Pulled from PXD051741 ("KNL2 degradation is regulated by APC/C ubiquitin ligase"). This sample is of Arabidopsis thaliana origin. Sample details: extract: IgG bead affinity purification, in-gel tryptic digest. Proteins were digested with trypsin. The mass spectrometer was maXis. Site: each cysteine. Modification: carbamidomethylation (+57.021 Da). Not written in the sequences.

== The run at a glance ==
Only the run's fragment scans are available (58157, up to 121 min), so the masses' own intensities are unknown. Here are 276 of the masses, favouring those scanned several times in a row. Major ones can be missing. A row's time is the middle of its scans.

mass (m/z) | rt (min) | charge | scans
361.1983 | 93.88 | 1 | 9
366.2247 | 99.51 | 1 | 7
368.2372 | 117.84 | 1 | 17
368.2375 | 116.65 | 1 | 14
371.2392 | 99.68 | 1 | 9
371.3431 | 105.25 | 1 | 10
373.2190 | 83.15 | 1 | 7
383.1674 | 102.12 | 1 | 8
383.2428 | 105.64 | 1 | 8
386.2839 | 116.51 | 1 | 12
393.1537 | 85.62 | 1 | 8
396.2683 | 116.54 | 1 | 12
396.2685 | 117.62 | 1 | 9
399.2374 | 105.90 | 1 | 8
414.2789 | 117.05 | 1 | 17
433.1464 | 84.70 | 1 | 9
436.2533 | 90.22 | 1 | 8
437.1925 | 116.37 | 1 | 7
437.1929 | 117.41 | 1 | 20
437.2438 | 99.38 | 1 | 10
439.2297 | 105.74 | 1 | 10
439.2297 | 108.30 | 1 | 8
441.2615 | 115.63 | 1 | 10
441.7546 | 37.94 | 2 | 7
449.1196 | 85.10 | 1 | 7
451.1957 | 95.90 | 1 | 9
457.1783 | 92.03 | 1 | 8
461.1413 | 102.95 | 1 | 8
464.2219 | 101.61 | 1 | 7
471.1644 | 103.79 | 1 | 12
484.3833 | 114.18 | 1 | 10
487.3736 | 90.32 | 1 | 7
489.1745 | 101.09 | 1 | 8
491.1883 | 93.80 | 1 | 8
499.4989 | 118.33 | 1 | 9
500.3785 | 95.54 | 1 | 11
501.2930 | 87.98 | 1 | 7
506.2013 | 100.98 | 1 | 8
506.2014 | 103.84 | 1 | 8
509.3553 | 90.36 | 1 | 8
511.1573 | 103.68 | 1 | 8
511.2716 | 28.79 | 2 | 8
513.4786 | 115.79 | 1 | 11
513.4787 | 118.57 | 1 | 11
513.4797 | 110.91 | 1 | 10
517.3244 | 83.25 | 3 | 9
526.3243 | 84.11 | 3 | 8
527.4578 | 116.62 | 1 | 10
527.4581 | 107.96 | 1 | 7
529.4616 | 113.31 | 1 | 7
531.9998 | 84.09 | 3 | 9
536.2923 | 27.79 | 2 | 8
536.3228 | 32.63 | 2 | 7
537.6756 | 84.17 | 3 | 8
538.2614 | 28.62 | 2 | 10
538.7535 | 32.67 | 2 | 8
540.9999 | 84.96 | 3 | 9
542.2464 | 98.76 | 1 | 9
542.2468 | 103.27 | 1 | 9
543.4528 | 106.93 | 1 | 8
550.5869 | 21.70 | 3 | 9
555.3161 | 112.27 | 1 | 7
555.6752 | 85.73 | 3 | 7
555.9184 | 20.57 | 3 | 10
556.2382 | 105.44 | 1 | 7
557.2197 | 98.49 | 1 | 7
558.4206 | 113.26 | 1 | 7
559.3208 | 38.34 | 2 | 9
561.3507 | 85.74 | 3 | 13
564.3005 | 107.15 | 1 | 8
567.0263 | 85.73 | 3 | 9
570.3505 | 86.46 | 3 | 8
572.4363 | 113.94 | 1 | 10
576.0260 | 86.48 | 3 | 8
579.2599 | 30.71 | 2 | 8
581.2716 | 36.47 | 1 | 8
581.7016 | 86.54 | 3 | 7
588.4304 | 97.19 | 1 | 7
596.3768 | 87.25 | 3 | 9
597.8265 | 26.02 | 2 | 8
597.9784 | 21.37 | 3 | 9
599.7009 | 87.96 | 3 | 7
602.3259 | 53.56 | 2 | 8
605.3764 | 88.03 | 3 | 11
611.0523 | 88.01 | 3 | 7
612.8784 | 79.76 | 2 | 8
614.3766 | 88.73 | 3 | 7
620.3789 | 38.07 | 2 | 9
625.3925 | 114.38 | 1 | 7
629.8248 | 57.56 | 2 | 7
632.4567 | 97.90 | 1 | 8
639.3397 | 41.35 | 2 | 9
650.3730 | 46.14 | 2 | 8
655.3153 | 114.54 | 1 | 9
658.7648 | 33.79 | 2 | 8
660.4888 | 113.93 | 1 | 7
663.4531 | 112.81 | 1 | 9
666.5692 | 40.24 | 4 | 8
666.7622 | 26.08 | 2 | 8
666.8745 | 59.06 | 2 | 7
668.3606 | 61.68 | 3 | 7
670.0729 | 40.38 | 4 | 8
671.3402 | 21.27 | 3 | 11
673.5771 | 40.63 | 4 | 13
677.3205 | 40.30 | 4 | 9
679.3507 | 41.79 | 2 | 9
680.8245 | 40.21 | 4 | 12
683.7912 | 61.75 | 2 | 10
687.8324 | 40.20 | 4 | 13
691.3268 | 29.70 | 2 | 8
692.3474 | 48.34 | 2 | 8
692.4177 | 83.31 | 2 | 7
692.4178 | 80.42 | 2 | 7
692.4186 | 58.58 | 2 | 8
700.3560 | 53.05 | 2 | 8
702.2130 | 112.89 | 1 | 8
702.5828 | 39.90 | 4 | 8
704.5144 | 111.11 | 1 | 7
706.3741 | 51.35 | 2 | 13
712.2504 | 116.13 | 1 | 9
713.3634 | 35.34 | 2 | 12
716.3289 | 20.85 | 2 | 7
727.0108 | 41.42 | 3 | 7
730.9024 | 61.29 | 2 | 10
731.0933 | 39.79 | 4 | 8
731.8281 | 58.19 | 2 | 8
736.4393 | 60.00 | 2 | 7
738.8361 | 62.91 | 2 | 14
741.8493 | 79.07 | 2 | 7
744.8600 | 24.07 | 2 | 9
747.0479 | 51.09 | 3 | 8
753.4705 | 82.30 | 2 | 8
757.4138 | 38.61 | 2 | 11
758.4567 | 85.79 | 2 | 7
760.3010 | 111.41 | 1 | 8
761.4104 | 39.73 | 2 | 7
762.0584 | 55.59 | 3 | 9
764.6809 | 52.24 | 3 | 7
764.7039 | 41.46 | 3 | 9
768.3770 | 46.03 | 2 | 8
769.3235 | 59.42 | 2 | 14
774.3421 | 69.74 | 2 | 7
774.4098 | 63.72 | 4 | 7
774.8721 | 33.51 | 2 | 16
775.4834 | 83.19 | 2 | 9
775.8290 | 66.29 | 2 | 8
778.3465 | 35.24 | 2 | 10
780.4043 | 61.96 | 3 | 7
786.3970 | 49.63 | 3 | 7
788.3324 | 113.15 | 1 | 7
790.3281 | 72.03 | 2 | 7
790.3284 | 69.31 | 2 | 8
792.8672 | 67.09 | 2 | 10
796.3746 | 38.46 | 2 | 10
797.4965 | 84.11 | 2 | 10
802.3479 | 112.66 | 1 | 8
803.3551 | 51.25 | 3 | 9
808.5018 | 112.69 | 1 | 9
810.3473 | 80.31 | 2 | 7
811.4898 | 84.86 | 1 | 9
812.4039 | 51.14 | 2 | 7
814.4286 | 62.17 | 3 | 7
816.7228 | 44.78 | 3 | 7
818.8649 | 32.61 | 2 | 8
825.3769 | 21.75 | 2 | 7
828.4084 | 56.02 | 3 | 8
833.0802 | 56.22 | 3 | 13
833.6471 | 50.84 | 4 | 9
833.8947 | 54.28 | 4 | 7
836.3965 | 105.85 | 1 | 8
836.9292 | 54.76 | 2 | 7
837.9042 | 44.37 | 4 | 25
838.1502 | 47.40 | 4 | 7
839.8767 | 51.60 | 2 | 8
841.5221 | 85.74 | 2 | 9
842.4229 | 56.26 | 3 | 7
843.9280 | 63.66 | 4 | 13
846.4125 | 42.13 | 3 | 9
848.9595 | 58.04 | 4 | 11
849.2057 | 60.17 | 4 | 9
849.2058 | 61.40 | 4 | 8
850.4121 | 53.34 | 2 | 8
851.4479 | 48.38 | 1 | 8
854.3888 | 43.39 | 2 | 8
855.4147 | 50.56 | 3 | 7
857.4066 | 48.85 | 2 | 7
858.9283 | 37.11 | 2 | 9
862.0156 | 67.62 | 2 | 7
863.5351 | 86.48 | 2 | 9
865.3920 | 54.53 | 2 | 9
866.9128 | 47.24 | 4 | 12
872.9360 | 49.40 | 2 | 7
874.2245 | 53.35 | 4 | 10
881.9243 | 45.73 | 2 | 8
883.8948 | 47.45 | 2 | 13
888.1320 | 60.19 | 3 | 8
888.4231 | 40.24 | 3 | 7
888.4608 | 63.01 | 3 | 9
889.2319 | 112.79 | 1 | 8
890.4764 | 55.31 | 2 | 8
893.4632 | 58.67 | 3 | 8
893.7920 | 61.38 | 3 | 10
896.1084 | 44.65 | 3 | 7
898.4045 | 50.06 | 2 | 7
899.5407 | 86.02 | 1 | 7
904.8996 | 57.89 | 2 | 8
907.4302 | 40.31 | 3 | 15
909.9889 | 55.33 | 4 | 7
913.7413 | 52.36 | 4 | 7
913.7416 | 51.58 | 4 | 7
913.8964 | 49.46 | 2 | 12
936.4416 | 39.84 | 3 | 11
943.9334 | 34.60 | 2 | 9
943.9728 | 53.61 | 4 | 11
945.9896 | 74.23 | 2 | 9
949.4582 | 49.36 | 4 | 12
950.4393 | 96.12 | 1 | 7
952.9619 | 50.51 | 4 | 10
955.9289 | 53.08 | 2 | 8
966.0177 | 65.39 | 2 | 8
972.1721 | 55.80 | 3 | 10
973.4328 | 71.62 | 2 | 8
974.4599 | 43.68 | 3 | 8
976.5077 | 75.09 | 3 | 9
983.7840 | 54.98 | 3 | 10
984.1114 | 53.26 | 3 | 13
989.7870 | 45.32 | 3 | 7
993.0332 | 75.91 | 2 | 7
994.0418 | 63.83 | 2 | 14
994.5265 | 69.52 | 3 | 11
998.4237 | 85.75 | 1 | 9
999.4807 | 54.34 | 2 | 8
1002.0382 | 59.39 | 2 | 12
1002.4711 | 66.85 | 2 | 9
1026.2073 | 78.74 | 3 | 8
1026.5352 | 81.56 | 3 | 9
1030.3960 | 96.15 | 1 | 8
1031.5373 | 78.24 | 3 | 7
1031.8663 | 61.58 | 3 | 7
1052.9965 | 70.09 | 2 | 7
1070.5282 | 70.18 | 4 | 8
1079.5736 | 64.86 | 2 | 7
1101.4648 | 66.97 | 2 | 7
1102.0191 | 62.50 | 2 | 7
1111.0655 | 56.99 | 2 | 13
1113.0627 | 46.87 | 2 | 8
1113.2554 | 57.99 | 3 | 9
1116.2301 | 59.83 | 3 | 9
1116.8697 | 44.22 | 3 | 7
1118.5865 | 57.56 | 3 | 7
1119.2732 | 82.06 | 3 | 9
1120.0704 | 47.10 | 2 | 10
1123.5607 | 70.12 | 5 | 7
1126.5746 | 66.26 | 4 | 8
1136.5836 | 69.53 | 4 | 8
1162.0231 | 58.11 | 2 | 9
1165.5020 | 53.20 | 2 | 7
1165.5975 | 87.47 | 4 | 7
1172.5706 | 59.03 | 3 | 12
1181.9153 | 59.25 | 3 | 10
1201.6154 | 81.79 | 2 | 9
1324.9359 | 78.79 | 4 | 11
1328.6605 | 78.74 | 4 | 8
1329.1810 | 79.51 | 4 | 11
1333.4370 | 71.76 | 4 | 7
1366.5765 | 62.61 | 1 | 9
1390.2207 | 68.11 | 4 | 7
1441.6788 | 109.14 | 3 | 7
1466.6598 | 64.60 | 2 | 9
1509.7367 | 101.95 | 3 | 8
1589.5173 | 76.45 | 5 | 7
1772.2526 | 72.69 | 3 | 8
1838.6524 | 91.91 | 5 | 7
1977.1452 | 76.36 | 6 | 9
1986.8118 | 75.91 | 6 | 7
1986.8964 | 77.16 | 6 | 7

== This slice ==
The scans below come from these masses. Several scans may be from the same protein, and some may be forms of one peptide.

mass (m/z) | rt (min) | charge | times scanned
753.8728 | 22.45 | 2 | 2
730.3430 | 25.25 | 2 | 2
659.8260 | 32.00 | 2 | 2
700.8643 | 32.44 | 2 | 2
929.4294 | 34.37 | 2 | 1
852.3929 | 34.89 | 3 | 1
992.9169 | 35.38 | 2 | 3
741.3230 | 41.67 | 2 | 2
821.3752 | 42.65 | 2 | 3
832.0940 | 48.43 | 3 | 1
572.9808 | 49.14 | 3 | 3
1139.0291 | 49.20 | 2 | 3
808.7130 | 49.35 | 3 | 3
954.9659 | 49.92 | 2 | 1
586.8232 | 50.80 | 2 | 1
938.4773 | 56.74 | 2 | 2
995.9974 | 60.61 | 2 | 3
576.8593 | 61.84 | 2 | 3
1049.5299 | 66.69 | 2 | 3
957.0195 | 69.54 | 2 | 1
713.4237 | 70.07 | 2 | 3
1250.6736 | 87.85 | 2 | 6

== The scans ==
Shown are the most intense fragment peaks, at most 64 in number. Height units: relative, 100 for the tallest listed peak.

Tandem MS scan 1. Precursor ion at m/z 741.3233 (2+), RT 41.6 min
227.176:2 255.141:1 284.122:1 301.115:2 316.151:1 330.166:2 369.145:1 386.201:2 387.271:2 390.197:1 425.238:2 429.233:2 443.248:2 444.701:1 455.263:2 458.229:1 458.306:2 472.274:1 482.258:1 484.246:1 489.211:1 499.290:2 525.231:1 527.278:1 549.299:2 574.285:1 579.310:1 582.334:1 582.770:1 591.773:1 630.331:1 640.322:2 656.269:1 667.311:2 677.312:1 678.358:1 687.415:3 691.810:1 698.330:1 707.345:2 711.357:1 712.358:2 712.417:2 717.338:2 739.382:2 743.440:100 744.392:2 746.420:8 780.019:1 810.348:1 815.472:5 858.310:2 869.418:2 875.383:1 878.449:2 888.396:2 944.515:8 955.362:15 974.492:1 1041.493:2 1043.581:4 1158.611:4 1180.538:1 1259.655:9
Leading candidate: GQDLLPCECDFK
Estimated probability: 90%
Protein: Cellulose synthase-like protein D2 (CSLD2, Q9LFL0) (or a close relative)
Ions assigned:
y7 955.36
a5 499.29
b3 301.12
y6 858.31
b5 527.28

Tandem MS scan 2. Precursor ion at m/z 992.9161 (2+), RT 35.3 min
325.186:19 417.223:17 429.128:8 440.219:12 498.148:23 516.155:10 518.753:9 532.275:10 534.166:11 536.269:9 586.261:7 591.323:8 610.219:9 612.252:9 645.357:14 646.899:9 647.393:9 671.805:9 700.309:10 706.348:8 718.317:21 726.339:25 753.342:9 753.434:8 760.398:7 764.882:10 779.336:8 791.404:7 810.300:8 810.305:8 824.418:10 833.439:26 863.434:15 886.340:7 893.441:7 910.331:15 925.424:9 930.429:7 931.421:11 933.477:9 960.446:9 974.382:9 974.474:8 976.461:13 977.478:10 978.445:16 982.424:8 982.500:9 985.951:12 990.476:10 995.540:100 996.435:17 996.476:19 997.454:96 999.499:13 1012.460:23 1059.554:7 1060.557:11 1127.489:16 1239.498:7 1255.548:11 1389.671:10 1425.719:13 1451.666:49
Leading candidate: EDDSSPVQDSPEYEYPK
Estimated probability: 90%
Protein: Trafficking protein particle complex II-specific subunit 120 homolog (TRS120, Q9FY61)
Ions assigned:
y12 1451.67
y12^2 726.34
y8 1012.46
y9 1127.49
y10 1255.55
b5 534.17
b5-18 516.16
y7 925.42
y4 536.27
b4-18 429.13

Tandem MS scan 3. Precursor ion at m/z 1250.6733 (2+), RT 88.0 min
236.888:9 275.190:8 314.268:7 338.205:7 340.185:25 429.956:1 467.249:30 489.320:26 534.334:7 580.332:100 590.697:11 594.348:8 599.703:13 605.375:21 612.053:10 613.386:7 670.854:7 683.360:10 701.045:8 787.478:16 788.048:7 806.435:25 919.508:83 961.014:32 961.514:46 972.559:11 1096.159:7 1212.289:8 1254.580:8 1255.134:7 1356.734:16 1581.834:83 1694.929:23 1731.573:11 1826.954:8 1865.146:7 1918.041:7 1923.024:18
Leading candidate: [Gln->pyro-Glu]-QLIELPELPQPESAGQLWLTVR
Estimated probability: 90%
Protein: Beta-galactosidase (lacZ, P00722, Escherichia coli)
Ions assigned:
b5 580.33
y14 1581.83
b8 919.51
y17^2 isotope 961.51
y17^2 961.01
b4 467.25
internal ELP 340.19
b7 806.44
y15 1694.93
y6 787.48
y12 1356.73
y8 972.56
b17 1826.95
b3 338.21

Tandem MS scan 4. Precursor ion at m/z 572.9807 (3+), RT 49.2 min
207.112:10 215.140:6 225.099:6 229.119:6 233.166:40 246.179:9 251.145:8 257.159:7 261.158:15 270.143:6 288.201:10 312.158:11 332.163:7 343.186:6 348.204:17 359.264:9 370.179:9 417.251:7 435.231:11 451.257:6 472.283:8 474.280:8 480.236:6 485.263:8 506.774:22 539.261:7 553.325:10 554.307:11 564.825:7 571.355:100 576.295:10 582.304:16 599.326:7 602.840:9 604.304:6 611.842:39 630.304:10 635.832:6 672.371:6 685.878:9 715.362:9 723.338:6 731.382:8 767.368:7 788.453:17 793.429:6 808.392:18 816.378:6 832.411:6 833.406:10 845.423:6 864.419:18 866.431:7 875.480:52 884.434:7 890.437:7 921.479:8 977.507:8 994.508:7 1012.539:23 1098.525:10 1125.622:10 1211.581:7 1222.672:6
Leading candidate: LFSFPLHSSQVDIVK
Estimated probability: 99%
Protein: Trafficking protein particle complex II-specific subunit 120 homolog (TRS120, Q9FY61)
Ions assigned:
y8 875.48
a2 233.17
y11^2 611.84
y9 1012.54
y9^2 506.77
y7 788.45
internal PLH 348.20
b2 261.16
y10-18^2 554.31
internal PLHS 435.23
y10 1125.62
y11-18^2 602.84
y2 246.18
y3 359.26
y14-18^2 793.43
y11 1222.67

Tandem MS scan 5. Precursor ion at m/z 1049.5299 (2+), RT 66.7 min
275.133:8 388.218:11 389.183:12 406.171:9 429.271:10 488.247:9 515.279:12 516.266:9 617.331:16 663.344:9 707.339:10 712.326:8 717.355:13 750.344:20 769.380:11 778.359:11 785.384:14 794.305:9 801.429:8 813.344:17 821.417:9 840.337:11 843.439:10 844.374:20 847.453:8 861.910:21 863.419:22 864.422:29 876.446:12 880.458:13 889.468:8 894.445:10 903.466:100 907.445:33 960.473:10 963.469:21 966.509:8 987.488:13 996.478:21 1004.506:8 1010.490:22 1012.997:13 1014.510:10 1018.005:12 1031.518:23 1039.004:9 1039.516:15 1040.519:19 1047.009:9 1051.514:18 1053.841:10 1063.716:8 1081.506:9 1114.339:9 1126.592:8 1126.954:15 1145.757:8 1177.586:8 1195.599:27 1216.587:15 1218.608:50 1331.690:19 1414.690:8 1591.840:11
Leading candidate: FGNSTFLIDSIPVAEFQGR
Estimated probability: 85%
Protein: Cellulose synthase-like protein D2 (CSLD2, Q9LFL0) (or a close relative)
Ions assigned:
y8 903.47
y11 1218.61
b11 1195.60
b8-17 863.42
b7-17 750.34
parent-18^2 1040.52
y12 1331.69
b8 880.46
y14 1591.84
y6 707.34
b4 406.17
b11-18 1177.59

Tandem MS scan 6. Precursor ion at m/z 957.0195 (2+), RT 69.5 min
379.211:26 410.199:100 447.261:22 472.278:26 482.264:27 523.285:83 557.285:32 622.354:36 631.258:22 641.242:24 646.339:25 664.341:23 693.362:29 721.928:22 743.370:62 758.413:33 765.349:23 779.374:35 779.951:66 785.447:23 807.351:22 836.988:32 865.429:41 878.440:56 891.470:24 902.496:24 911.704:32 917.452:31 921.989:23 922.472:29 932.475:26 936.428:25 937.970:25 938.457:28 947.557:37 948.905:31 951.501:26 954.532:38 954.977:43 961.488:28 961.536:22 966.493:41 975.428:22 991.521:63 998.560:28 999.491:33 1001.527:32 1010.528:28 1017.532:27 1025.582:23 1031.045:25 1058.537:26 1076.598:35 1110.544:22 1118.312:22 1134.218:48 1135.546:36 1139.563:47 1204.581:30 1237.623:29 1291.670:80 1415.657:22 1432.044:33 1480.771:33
Leading candidate: [Gln->pyro-Glu]-QQIGLVSQEPALFATSIK
Estimated probability: 90%
Protein: ABC transporter B family member 1 (ABCB1, Q9ZR72)
Ions assigned:
b4 410.20
b5 523.29
y12 1291.67
b9 966.49
y9 947.56
b6 622.35
y10 1076.60
y12^2 646.34

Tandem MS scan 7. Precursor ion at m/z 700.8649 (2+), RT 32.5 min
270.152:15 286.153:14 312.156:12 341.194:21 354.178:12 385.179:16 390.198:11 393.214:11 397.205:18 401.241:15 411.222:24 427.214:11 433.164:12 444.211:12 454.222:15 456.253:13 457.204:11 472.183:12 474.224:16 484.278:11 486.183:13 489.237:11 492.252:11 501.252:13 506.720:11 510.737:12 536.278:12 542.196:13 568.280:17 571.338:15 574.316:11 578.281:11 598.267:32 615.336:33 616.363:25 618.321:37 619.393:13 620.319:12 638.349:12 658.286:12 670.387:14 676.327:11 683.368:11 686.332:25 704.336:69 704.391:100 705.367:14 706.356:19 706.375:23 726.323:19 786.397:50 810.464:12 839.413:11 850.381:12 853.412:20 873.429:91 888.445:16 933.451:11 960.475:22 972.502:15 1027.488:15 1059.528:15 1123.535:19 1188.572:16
Leading candidate: VLESVSPDADIQK
Estimated probability: 99%
Protein: Filament-like plant protein 6 (FPP6, Q9C698)
Ions assigned:
y8 873.43
y7 786.40
b6 615.34
b4-18 411.22
y11 1188.57
y10 1059.53
y9 972.50
y5 574.32

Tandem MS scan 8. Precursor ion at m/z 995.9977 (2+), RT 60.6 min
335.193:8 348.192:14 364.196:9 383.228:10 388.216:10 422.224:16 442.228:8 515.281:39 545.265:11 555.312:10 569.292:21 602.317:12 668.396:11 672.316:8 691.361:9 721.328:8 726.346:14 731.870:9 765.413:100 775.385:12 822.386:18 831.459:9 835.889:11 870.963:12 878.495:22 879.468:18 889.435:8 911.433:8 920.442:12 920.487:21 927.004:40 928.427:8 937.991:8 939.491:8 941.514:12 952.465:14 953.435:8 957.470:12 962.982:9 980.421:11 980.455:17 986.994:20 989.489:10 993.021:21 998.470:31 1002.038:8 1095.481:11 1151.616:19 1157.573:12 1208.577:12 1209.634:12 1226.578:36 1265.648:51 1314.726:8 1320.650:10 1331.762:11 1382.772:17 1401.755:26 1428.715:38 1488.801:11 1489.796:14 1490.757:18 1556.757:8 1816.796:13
Leading candidate: VFTSQYGGSWIPVFSTSK
Estimated probability: 99%
Protein: Protein ENHANCER OF LHP1 1 (EOL1, F4JF14)
Ions assigned:
y7 765.41
y12 1265.65
y13 1428.72
b11 1226.58
y8 878.50
y5 569.29
parent-18^2 986.99
y10 1151.62
b8-18 822.39
y4 422.22
b6 726.35
b3 348.19
b11-18 1208.58
b10-18 1095.48
b5-18 545.27
y14 1556.76
y3 335.19

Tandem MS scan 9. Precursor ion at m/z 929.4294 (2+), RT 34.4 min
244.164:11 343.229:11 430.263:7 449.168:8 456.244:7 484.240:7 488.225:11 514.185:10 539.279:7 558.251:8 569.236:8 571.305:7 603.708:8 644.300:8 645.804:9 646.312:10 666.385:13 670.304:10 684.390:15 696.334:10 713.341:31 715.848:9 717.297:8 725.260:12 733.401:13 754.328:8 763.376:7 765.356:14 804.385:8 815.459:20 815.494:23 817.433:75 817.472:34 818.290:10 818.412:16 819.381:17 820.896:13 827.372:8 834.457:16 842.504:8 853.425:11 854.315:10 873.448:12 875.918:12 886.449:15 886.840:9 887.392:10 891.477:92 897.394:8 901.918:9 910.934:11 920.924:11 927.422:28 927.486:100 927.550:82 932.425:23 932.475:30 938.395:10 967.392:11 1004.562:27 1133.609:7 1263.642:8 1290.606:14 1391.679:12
Leading candidate: SYSEEEELGTTTTSVPK
Estimated probability: 99%
Protein: Filament-like plant protein 6 (FPP6, Q9C698)
Ions assigned:
y9 891.48
y8-17 817.43
y10 1004.56
y8 834.46
y7 733.40
b6 725.26
y13 1391.68
y3 343.23
y2 244.16
b8 967.39
parent-17^2 920.92
b7 854.32
y15^2 804.39
b4-18 449.17
y11 1133.61
y4 430.26

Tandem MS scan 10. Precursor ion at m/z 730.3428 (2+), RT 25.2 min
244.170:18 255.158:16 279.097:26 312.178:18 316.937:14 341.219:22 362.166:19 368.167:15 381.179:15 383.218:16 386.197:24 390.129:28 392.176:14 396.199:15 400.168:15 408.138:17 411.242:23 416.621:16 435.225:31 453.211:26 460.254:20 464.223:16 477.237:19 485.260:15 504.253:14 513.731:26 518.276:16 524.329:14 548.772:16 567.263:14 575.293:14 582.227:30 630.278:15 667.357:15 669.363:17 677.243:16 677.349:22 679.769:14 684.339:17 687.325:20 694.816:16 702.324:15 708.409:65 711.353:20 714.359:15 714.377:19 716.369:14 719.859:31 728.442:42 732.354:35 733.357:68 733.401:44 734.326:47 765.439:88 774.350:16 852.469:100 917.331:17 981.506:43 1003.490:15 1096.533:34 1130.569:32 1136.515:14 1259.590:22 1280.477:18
Leading candidate: AEYDESGPSIVHR
Estimated probability: 99%
Protein: Actin-1 (ACT1, P0CJ46) (or a close relative)
Ions assigned:
y8 852.47
y7 765.44
y6 708.41
y9 981.51
y10 1096.53
internal EYD-18 390.13
y3 411.24
y11 1259.59
y2 312.18
internal EYD 408.14
y7^2 383.22
y10^2 548.77
b6-18 677.24
y12^2 694.82
y4 524.33

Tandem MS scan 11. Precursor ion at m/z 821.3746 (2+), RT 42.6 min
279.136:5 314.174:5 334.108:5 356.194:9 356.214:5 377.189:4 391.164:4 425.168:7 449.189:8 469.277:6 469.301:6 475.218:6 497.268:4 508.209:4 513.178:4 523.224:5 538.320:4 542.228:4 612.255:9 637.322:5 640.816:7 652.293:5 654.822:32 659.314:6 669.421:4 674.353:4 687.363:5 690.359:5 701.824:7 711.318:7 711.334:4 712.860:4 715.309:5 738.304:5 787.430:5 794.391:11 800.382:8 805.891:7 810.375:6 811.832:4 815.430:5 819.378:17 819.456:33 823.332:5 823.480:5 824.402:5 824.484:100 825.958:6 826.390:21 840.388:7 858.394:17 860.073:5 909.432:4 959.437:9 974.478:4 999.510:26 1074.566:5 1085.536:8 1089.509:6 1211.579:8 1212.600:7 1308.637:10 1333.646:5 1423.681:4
Leading candidate: AM[Oxidation]DPPDPDVVDDALR
Estimated probability: 90%
Protein: RNA helicase (AT9943_LOCUS9720, A0A7G2EH24)
Ions assigned:
y12^2 654.82
y9 999.51
y12 1308.64
y11 1211.58
y7 787.43
b3 334.11
y13 1423.68

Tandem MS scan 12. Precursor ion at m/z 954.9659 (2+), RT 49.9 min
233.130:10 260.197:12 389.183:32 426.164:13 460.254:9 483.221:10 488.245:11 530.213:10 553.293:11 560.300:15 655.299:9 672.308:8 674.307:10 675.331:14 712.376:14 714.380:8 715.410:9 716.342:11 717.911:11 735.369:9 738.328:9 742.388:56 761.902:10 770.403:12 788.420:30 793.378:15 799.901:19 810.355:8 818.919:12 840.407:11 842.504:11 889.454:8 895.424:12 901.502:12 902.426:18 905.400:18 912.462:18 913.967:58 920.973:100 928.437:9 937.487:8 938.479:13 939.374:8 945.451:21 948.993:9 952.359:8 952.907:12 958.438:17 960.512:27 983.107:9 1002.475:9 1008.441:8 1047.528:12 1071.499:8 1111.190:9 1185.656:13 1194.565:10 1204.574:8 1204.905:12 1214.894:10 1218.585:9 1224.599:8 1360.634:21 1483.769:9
Leading candidate: FYDPNSGQVLLDGQDLK
Estimated probability: 99%
Protein: ABC transporter B family member 1 (ABCB1, Q9ZR72)
Ions assigned:
y14^2 742.39
y7 788.42
y15^2 799.90
y5 560.30
y6 675.33
y11 1185.66
b3 426.16
y7-18 770.40
y8 901.50
y2 260.20
y14 1483.77
b9 1008.44

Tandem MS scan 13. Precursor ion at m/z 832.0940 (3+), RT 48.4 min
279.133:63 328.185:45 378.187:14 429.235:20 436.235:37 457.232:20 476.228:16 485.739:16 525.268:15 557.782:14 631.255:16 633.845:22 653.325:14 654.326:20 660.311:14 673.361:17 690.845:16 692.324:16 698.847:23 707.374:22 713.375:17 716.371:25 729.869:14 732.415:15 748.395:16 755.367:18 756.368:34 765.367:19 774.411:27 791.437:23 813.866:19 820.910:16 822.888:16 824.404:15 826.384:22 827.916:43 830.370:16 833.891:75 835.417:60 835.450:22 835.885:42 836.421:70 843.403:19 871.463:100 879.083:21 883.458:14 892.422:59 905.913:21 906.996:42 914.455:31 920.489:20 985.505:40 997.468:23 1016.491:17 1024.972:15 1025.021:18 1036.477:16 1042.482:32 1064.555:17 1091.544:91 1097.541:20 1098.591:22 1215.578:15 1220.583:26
Leading candidate: LLEEASEAAVTNPALNPNGEVVTR
Estimated probability: 90%
Protein: Protein ENHANCER OF LHP1 1 (EOL1, F4JF14)
Ions assigned:
y8 871.46
y9 985.51
y8^2 436.24
b9 914.46
y7 774.41
y12^2 633.85
y10 1098.59
b8 843.40

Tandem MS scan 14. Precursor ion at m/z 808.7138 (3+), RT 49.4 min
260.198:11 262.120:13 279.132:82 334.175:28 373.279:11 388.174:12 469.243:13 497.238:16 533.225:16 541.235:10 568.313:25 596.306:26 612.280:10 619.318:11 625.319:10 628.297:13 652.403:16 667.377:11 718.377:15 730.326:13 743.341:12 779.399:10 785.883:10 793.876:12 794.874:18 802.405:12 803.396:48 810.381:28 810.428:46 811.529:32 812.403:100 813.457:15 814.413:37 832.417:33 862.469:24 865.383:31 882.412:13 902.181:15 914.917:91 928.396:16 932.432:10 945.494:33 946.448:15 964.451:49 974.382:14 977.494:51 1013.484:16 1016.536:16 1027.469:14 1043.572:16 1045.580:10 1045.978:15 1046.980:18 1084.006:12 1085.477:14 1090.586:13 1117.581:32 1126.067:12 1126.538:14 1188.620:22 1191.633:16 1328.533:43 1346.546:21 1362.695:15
Leading candidate: YGLYVVDEANIETHGM[Oxidation]VPMNR
Estimated probability: 45%
Other candidates: YGLYVVDEANIETHGMVPM[Oxidation]NR (confidence 40%)
These differ only in where the modification sits.
Protein: Beta-galactosidase (lacZ, P00722, Escherichia coli)
Ions assigned, taking the likeliest candidate:
y16^2 914.92
y17^2 964.45
y15^2 865.38
b3 334.18
b5 596.31
a5 568.31
b4 497.24
y18^2 1045.98
a4 469.24
b14-18^2 793.88

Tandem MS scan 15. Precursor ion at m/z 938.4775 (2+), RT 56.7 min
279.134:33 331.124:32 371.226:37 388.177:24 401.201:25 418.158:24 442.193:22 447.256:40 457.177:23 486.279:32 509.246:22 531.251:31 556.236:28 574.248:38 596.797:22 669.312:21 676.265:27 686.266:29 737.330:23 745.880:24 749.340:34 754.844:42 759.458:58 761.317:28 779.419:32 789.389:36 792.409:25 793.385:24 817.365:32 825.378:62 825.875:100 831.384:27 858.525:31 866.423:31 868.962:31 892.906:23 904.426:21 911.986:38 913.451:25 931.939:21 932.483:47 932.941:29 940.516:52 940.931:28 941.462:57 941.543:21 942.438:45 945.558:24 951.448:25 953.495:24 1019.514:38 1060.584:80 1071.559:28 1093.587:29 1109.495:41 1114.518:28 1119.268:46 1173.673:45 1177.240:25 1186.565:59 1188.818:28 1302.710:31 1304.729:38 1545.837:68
Leading candidate: NSESGVELDSVTGLVELK
Estimated probability: 90%
Protein: ABC transporter B family member 1 (ABCB1, Q9ZR72)
Ions assigned:
y10 1060.58
y15 1545.84
y7 759.46
y11 1173.67
b6 574.25
y3-18 371.23
b3 331.12
y8 858.53
y12 1302.71
b7-17 686.27
b6-18 556.24
b4 418.16
y9 945.56

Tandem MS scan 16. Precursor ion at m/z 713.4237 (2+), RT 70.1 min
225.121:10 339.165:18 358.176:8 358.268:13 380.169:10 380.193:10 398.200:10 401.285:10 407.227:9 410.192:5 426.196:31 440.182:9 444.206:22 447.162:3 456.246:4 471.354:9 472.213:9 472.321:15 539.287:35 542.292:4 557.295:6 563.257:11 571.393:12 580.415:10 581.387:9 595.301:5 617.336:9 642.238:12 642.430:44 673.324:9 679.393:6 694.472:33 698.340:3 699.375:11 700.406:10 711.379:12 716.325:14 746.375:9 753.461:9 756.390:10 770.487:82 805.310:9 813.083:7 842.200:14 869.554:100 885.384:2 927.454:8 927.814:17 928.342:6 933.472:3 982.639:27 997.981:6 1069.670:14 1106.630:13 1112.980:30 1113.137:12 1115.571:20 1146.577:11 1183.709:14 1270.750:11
Leading candidate: unidentified

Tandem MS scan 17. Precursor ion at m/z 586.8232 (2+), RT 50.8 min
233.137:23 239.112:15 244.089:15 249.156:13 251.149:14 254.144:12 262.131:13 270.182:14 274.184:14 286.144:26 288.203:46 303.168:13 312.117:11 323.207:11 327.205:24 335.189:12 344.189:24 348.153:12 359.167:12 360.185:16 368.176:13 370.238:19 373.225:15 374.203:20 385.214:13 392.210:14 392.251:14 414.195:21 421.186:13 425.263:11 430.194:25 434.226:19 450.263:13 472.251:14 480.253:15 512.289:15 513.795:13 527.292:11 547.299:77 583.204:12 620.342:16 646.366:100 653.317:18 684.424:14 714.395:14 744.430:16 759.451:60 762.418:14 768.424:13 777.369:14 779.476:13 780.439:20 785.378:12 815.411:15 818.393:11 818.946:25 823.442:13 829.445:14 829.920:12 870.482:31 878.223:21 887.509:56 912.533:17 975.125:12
Leading candidate: DAVQLVWVSR
Estimated probability: 90%
Protein: RNA helicase (AT9943_LOCUS9720, A0A7G2EH24)
Ions assigned:
y5 646.37
y4 547.30
y6 759.45
y7 887.51
y7-17 870.48
b3 286.14
y3-17 344.19
b4 414.20

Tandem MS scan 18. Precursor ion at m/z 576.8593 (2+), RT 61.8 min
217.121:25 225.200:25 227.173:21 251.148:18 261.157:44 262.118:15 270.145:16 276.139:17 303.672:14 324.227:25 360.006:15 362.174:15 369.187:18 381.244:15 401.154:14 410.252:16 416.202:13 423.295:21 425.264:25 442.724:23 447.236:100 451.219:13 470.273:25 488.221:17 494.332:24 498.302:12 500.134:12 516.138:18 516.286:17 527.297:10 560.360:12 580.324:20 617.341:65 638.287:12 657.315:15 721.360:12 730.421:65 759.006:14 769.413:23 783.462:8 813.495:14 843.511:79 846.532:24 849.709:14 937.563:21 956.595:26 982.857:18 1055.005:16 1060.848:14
Leading candidate: VPLILGIWGGK
Estimated probability: 99%
Protein: Ribulose bisphosphate carboxylase/oxygenase activase, chloroplastic (RCA, P10896)
Ions assigned:
y4 447.24
y8 843.51
y6 617.34
y7 730.42
y3 261.16
y9 956.60
internal LGIW 470.27
internal PLI 324.23
internal PLILG 494.33
b4 423.30

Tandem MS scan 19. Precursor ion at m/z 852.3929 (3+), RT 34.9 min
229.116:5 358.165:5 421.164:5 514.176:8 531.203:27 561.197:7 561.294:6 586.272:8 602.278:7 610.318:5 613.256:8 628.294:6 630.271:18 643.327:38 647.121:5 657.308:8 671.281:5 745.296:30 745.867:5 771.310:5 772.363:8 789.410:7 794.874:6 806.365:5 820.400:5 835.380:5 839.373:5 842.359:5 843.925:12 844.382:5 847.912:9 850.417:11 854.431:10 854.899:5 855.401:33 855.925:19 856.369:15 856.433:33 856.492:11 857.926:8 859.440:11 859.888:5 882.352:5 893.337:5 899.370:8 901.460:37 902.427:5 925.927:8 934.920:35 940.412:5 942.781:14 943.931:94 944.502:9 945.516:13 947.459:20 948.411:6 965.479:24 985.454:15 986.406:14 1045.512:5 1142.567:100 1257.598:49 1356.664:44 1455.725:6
Leading candidate: VEDELPHEDEKTDASAEVSELGR
Estimated probability: 50%
Protein: hypothetical protein (AT9943_LOCUS19289, A0A7G2FEZ6), if the peptide is right
Ions assigned:
y18^2 985.45
b5 586.27
y7 789.41
b17^2 948.41
y5 561.29
y15-18^2 794.87
b15-18^2 839.37
y16-17^2 859.89
b7 820.40
b2 229.12

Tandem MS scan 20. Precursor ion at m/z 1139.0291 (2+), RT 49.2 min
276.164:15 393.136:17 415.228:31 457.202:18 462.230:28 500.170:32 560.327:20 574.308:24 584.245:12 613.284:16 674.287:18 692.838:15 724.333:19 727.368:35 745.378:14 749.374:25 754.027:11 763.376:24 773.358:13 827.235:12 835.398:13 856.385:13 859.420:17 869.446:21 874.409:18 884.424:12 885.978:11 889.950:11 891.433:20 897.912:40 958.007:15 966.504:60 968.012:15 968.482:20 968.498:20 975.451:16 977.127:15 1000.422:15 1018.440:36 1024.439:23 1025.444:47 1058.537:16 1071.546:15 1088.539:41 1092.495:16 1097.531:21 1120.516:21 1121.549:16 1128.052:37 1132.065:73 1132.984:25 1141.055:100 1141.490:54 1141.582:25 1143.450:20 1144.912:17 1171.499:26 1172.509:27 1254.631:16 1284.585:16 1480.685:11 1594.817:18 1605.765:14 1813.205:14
Leading candidate: ILSTSSSSETLFCDSSLADTR
Estimated probability: 90%
Protein: RNA helicase (AT9943_LOCUS9720, A0A7G2EH24)
Ions assigned:
b11-18 1088.54
y4 462.23
y10 isotope 1172.51
y10 1171.50
y7 749.37
b8 763.38
y9 1024.44
b9-18 874.41
b10-18 975.45
y11 1284.59
y2 276.16
b8-18 745.38

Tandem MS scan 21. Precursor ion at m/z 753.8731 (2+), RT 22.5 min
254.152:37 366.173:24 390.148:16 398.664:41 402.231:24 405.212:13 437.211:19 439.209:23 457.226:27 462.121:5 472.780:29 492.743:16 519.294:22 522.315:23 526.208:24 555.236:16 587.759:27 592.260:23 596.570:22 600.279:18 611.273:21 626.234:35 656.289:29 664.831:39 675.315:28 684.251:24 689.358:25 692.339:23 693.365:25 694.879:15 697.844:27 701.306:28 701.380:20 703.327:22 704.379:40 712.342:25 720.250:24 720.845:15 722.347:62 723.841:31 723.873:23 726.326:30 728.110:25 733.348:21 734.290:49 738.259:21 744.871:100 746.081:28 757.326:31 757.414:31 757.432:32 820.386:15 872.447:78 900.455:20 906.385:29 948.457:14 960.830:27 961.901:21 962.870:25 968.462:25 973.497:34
Leading candidate: EKFETPTASNPTGK
Estimated probability: 90%
Protein: Cellulose synthase-like protein D2 (CSLD2, Q9LFL0)
Ions assigned:
parent-18^2 744.87
y9 872.45
y10 973.50
y13^2 689.36
y4 402.23
b3 405.21

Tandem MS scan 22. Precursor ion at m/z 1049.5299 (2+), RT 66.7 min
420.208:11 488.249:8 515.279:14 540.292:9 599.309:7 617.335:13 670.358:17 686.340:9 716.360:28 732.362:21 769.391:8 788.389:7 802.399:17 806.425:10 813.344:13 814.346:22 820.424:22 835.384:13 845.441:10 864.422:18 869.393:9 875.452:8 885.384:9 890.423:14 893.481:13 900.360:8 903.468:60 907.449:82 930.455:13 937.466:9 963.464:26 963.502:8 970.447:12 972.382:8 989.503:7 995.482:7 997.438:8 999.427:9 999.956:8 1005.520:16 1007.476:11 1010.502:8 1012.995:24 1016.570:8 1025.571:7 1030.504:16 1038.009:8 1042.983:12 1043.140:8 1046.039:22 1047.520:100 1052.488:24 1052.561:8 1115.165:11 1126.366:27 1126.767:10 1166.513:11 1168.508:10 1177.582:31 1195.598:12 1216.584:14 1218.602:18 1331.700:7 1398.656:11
The same precursor as scan 5 and at about the same time. Shared peaks include scan 5's b11, y8, y11 and y12.
Leading candidate: FGNSTFLIDSIPVAEFQGR
Estimated probability: 85%
Protein: Cellulose synthase-like protein D2 (CSLD2, Q9LFL0) (or a close relative)
Ions assigned:
y8 903.47
b11-18 1177.58
y11 1218.60
b11 1195.60
y7 806.43
y9 1016.57
y12 1331.70
b9 995.48

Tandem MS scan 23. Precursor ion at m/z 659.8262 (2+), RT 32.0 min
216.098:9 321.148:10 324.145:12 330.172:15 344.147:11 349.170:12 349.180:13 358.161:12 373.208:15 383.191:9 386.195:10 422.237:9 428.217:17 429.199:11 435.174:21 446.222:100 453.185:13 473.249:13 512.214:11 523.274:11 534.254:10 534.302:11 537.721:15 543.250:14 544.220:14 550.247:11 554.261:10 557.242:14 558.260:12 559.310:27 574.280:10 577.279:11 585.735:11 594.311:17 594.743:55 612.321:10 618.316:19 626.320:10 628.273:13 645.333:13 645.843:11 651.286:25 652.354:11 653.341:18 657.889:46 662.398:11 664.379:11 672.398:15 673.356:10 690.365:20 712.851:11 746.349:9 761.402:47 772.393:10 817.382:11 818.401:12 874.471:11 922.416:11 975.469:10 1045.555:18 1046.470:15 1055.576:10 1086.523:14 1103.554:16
Leading candidate: SQDNLALEDVSK
Estimated probability: 90%
Protein: Paired amphipathic helix protein Sin3-like 6 (SNL6, Q9XIK6)
Ions assigned:
y7 761.40
y6 690.37
y10 1103.55
y10-17 1086.52
y5 577.28
b2 216.10

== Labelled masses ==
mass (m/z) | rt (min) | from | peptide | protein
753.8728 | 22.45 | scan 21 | EKFETPTASNPTGK | CSLD2
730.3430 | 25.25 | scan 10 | AEYDESGPSIVHR | ACT1 (or a close relative)
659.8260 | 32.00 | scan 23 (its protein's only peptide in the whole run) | SQDNLALEDVSK | SNL6 (rests on one peptide)
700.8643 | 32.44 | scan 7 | VLESVSPDADIQK | FPP6
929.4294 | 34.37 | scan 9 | SYSEEEELGTTTTSVPK | FPP6
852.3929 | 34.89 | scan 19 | VEDELPHEDEKTDASAEVSELGR (uncertain) | hypothetical protein (A0A7G2FEZ6), if the peptide is right
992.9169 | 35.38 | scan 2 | EDDSSPVQDSPEYEYPK | TRS120
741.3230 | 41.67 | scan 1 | GQDLLPCECDFK | CSLD2 (or a close relative)
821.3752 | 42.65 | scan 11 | AM[Oxidation]DPPDPDVVDDALR | RNA helicase (A0A7G2EH24)
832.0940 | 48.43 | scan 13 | LLEEASEAAVTNPALNPNGEVVTR | EOL1
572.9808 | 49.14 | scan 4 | LFSFPLHSSQVDIVK | TRS120
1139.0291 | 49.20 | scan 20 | ILSTSSSSETLFCDSSLADTR | RNA helicase (A0A7G2EH24)
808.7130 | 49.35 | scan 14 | YGLYVVDEANIETHGM[Oxidation]VPMNR (site uncertain) | lacZ
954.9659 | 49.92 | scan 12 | FYDPNSGQVLLDGQDLK | ABCB1
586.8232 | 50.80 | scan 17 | DAVQLVWVSR | RNA helicase (A0A7G2EH24)
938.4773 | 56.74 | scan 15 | NSESGVELDSVTGLVELK | ABCB1
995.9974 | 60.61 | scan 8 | VFTSQYGGSWIPVFSTSK | EOL1
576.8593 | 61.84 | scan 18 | VPLILGIWGGK | RCA
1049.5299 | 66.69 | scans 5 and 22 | FGNSTFLIDSIPVAEFQGR | CSLD2 (or a close relative)
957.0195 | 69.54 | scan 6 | [Gln->pyro-Glu]-QQIGLVSQEPALFATSIK | ABCB1
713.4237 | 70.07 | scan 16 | no label | -
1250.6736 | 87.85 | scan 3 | [Gln->pyro-Glu]-QLIELPELPQPESAGQLWLTVR | lacZ

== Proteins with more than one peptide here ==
- Scans 1, 5, 21 and 22: 3 peptides of Cellulose synthase-like protein D2 (CSLD2, Q9LFL0). These scans cover residues 143-154, 362-375 and 770-788 of its 1145 residues. 2 of the peptides could also come from a close relative.
- Scans 2 and 4: 2 peptides of Trafficking protein particle complex II-specific subunit 120 homolog (TRS120, Q9FY61). These scans cover residues 518-532 and 919-935 of its 1186 residues.
- Scans 3 and 14: 2 peptides of Beta-galactosidase (lacZ, P00722, Escherichia coli). These scans cover residues 406-426 and 679-700 of its 1024 residues.
- Scans 6, 12 and 15: 3 peptides of ABC transporter B family member 1 (ABCB1, Q9ZR72). These scans cover residues 354-371, 419-435 and 444-461 of its 1286 residues.
- Scans 7 and 9: 2 peptides of Filament-like plant protein 6 (FPP6, Q9C698). These scans cover residues 587-599 and 967-983 of its 1054 residues.
- Scans 8 and 13: 2 peptides of Protein ENHANCER OF LHP1 1 (EOL1, F4JF14). These scans cover residues 650-667 and 826-849 of its 953 residues.
- Scans 11, 17 and 20: 3 peptides of RNA helicase (AT9943_LOCUS9720, A0A7G2EH24). These scans cover residues 285-294, 362-376 and 765-785 of its 1134 residues.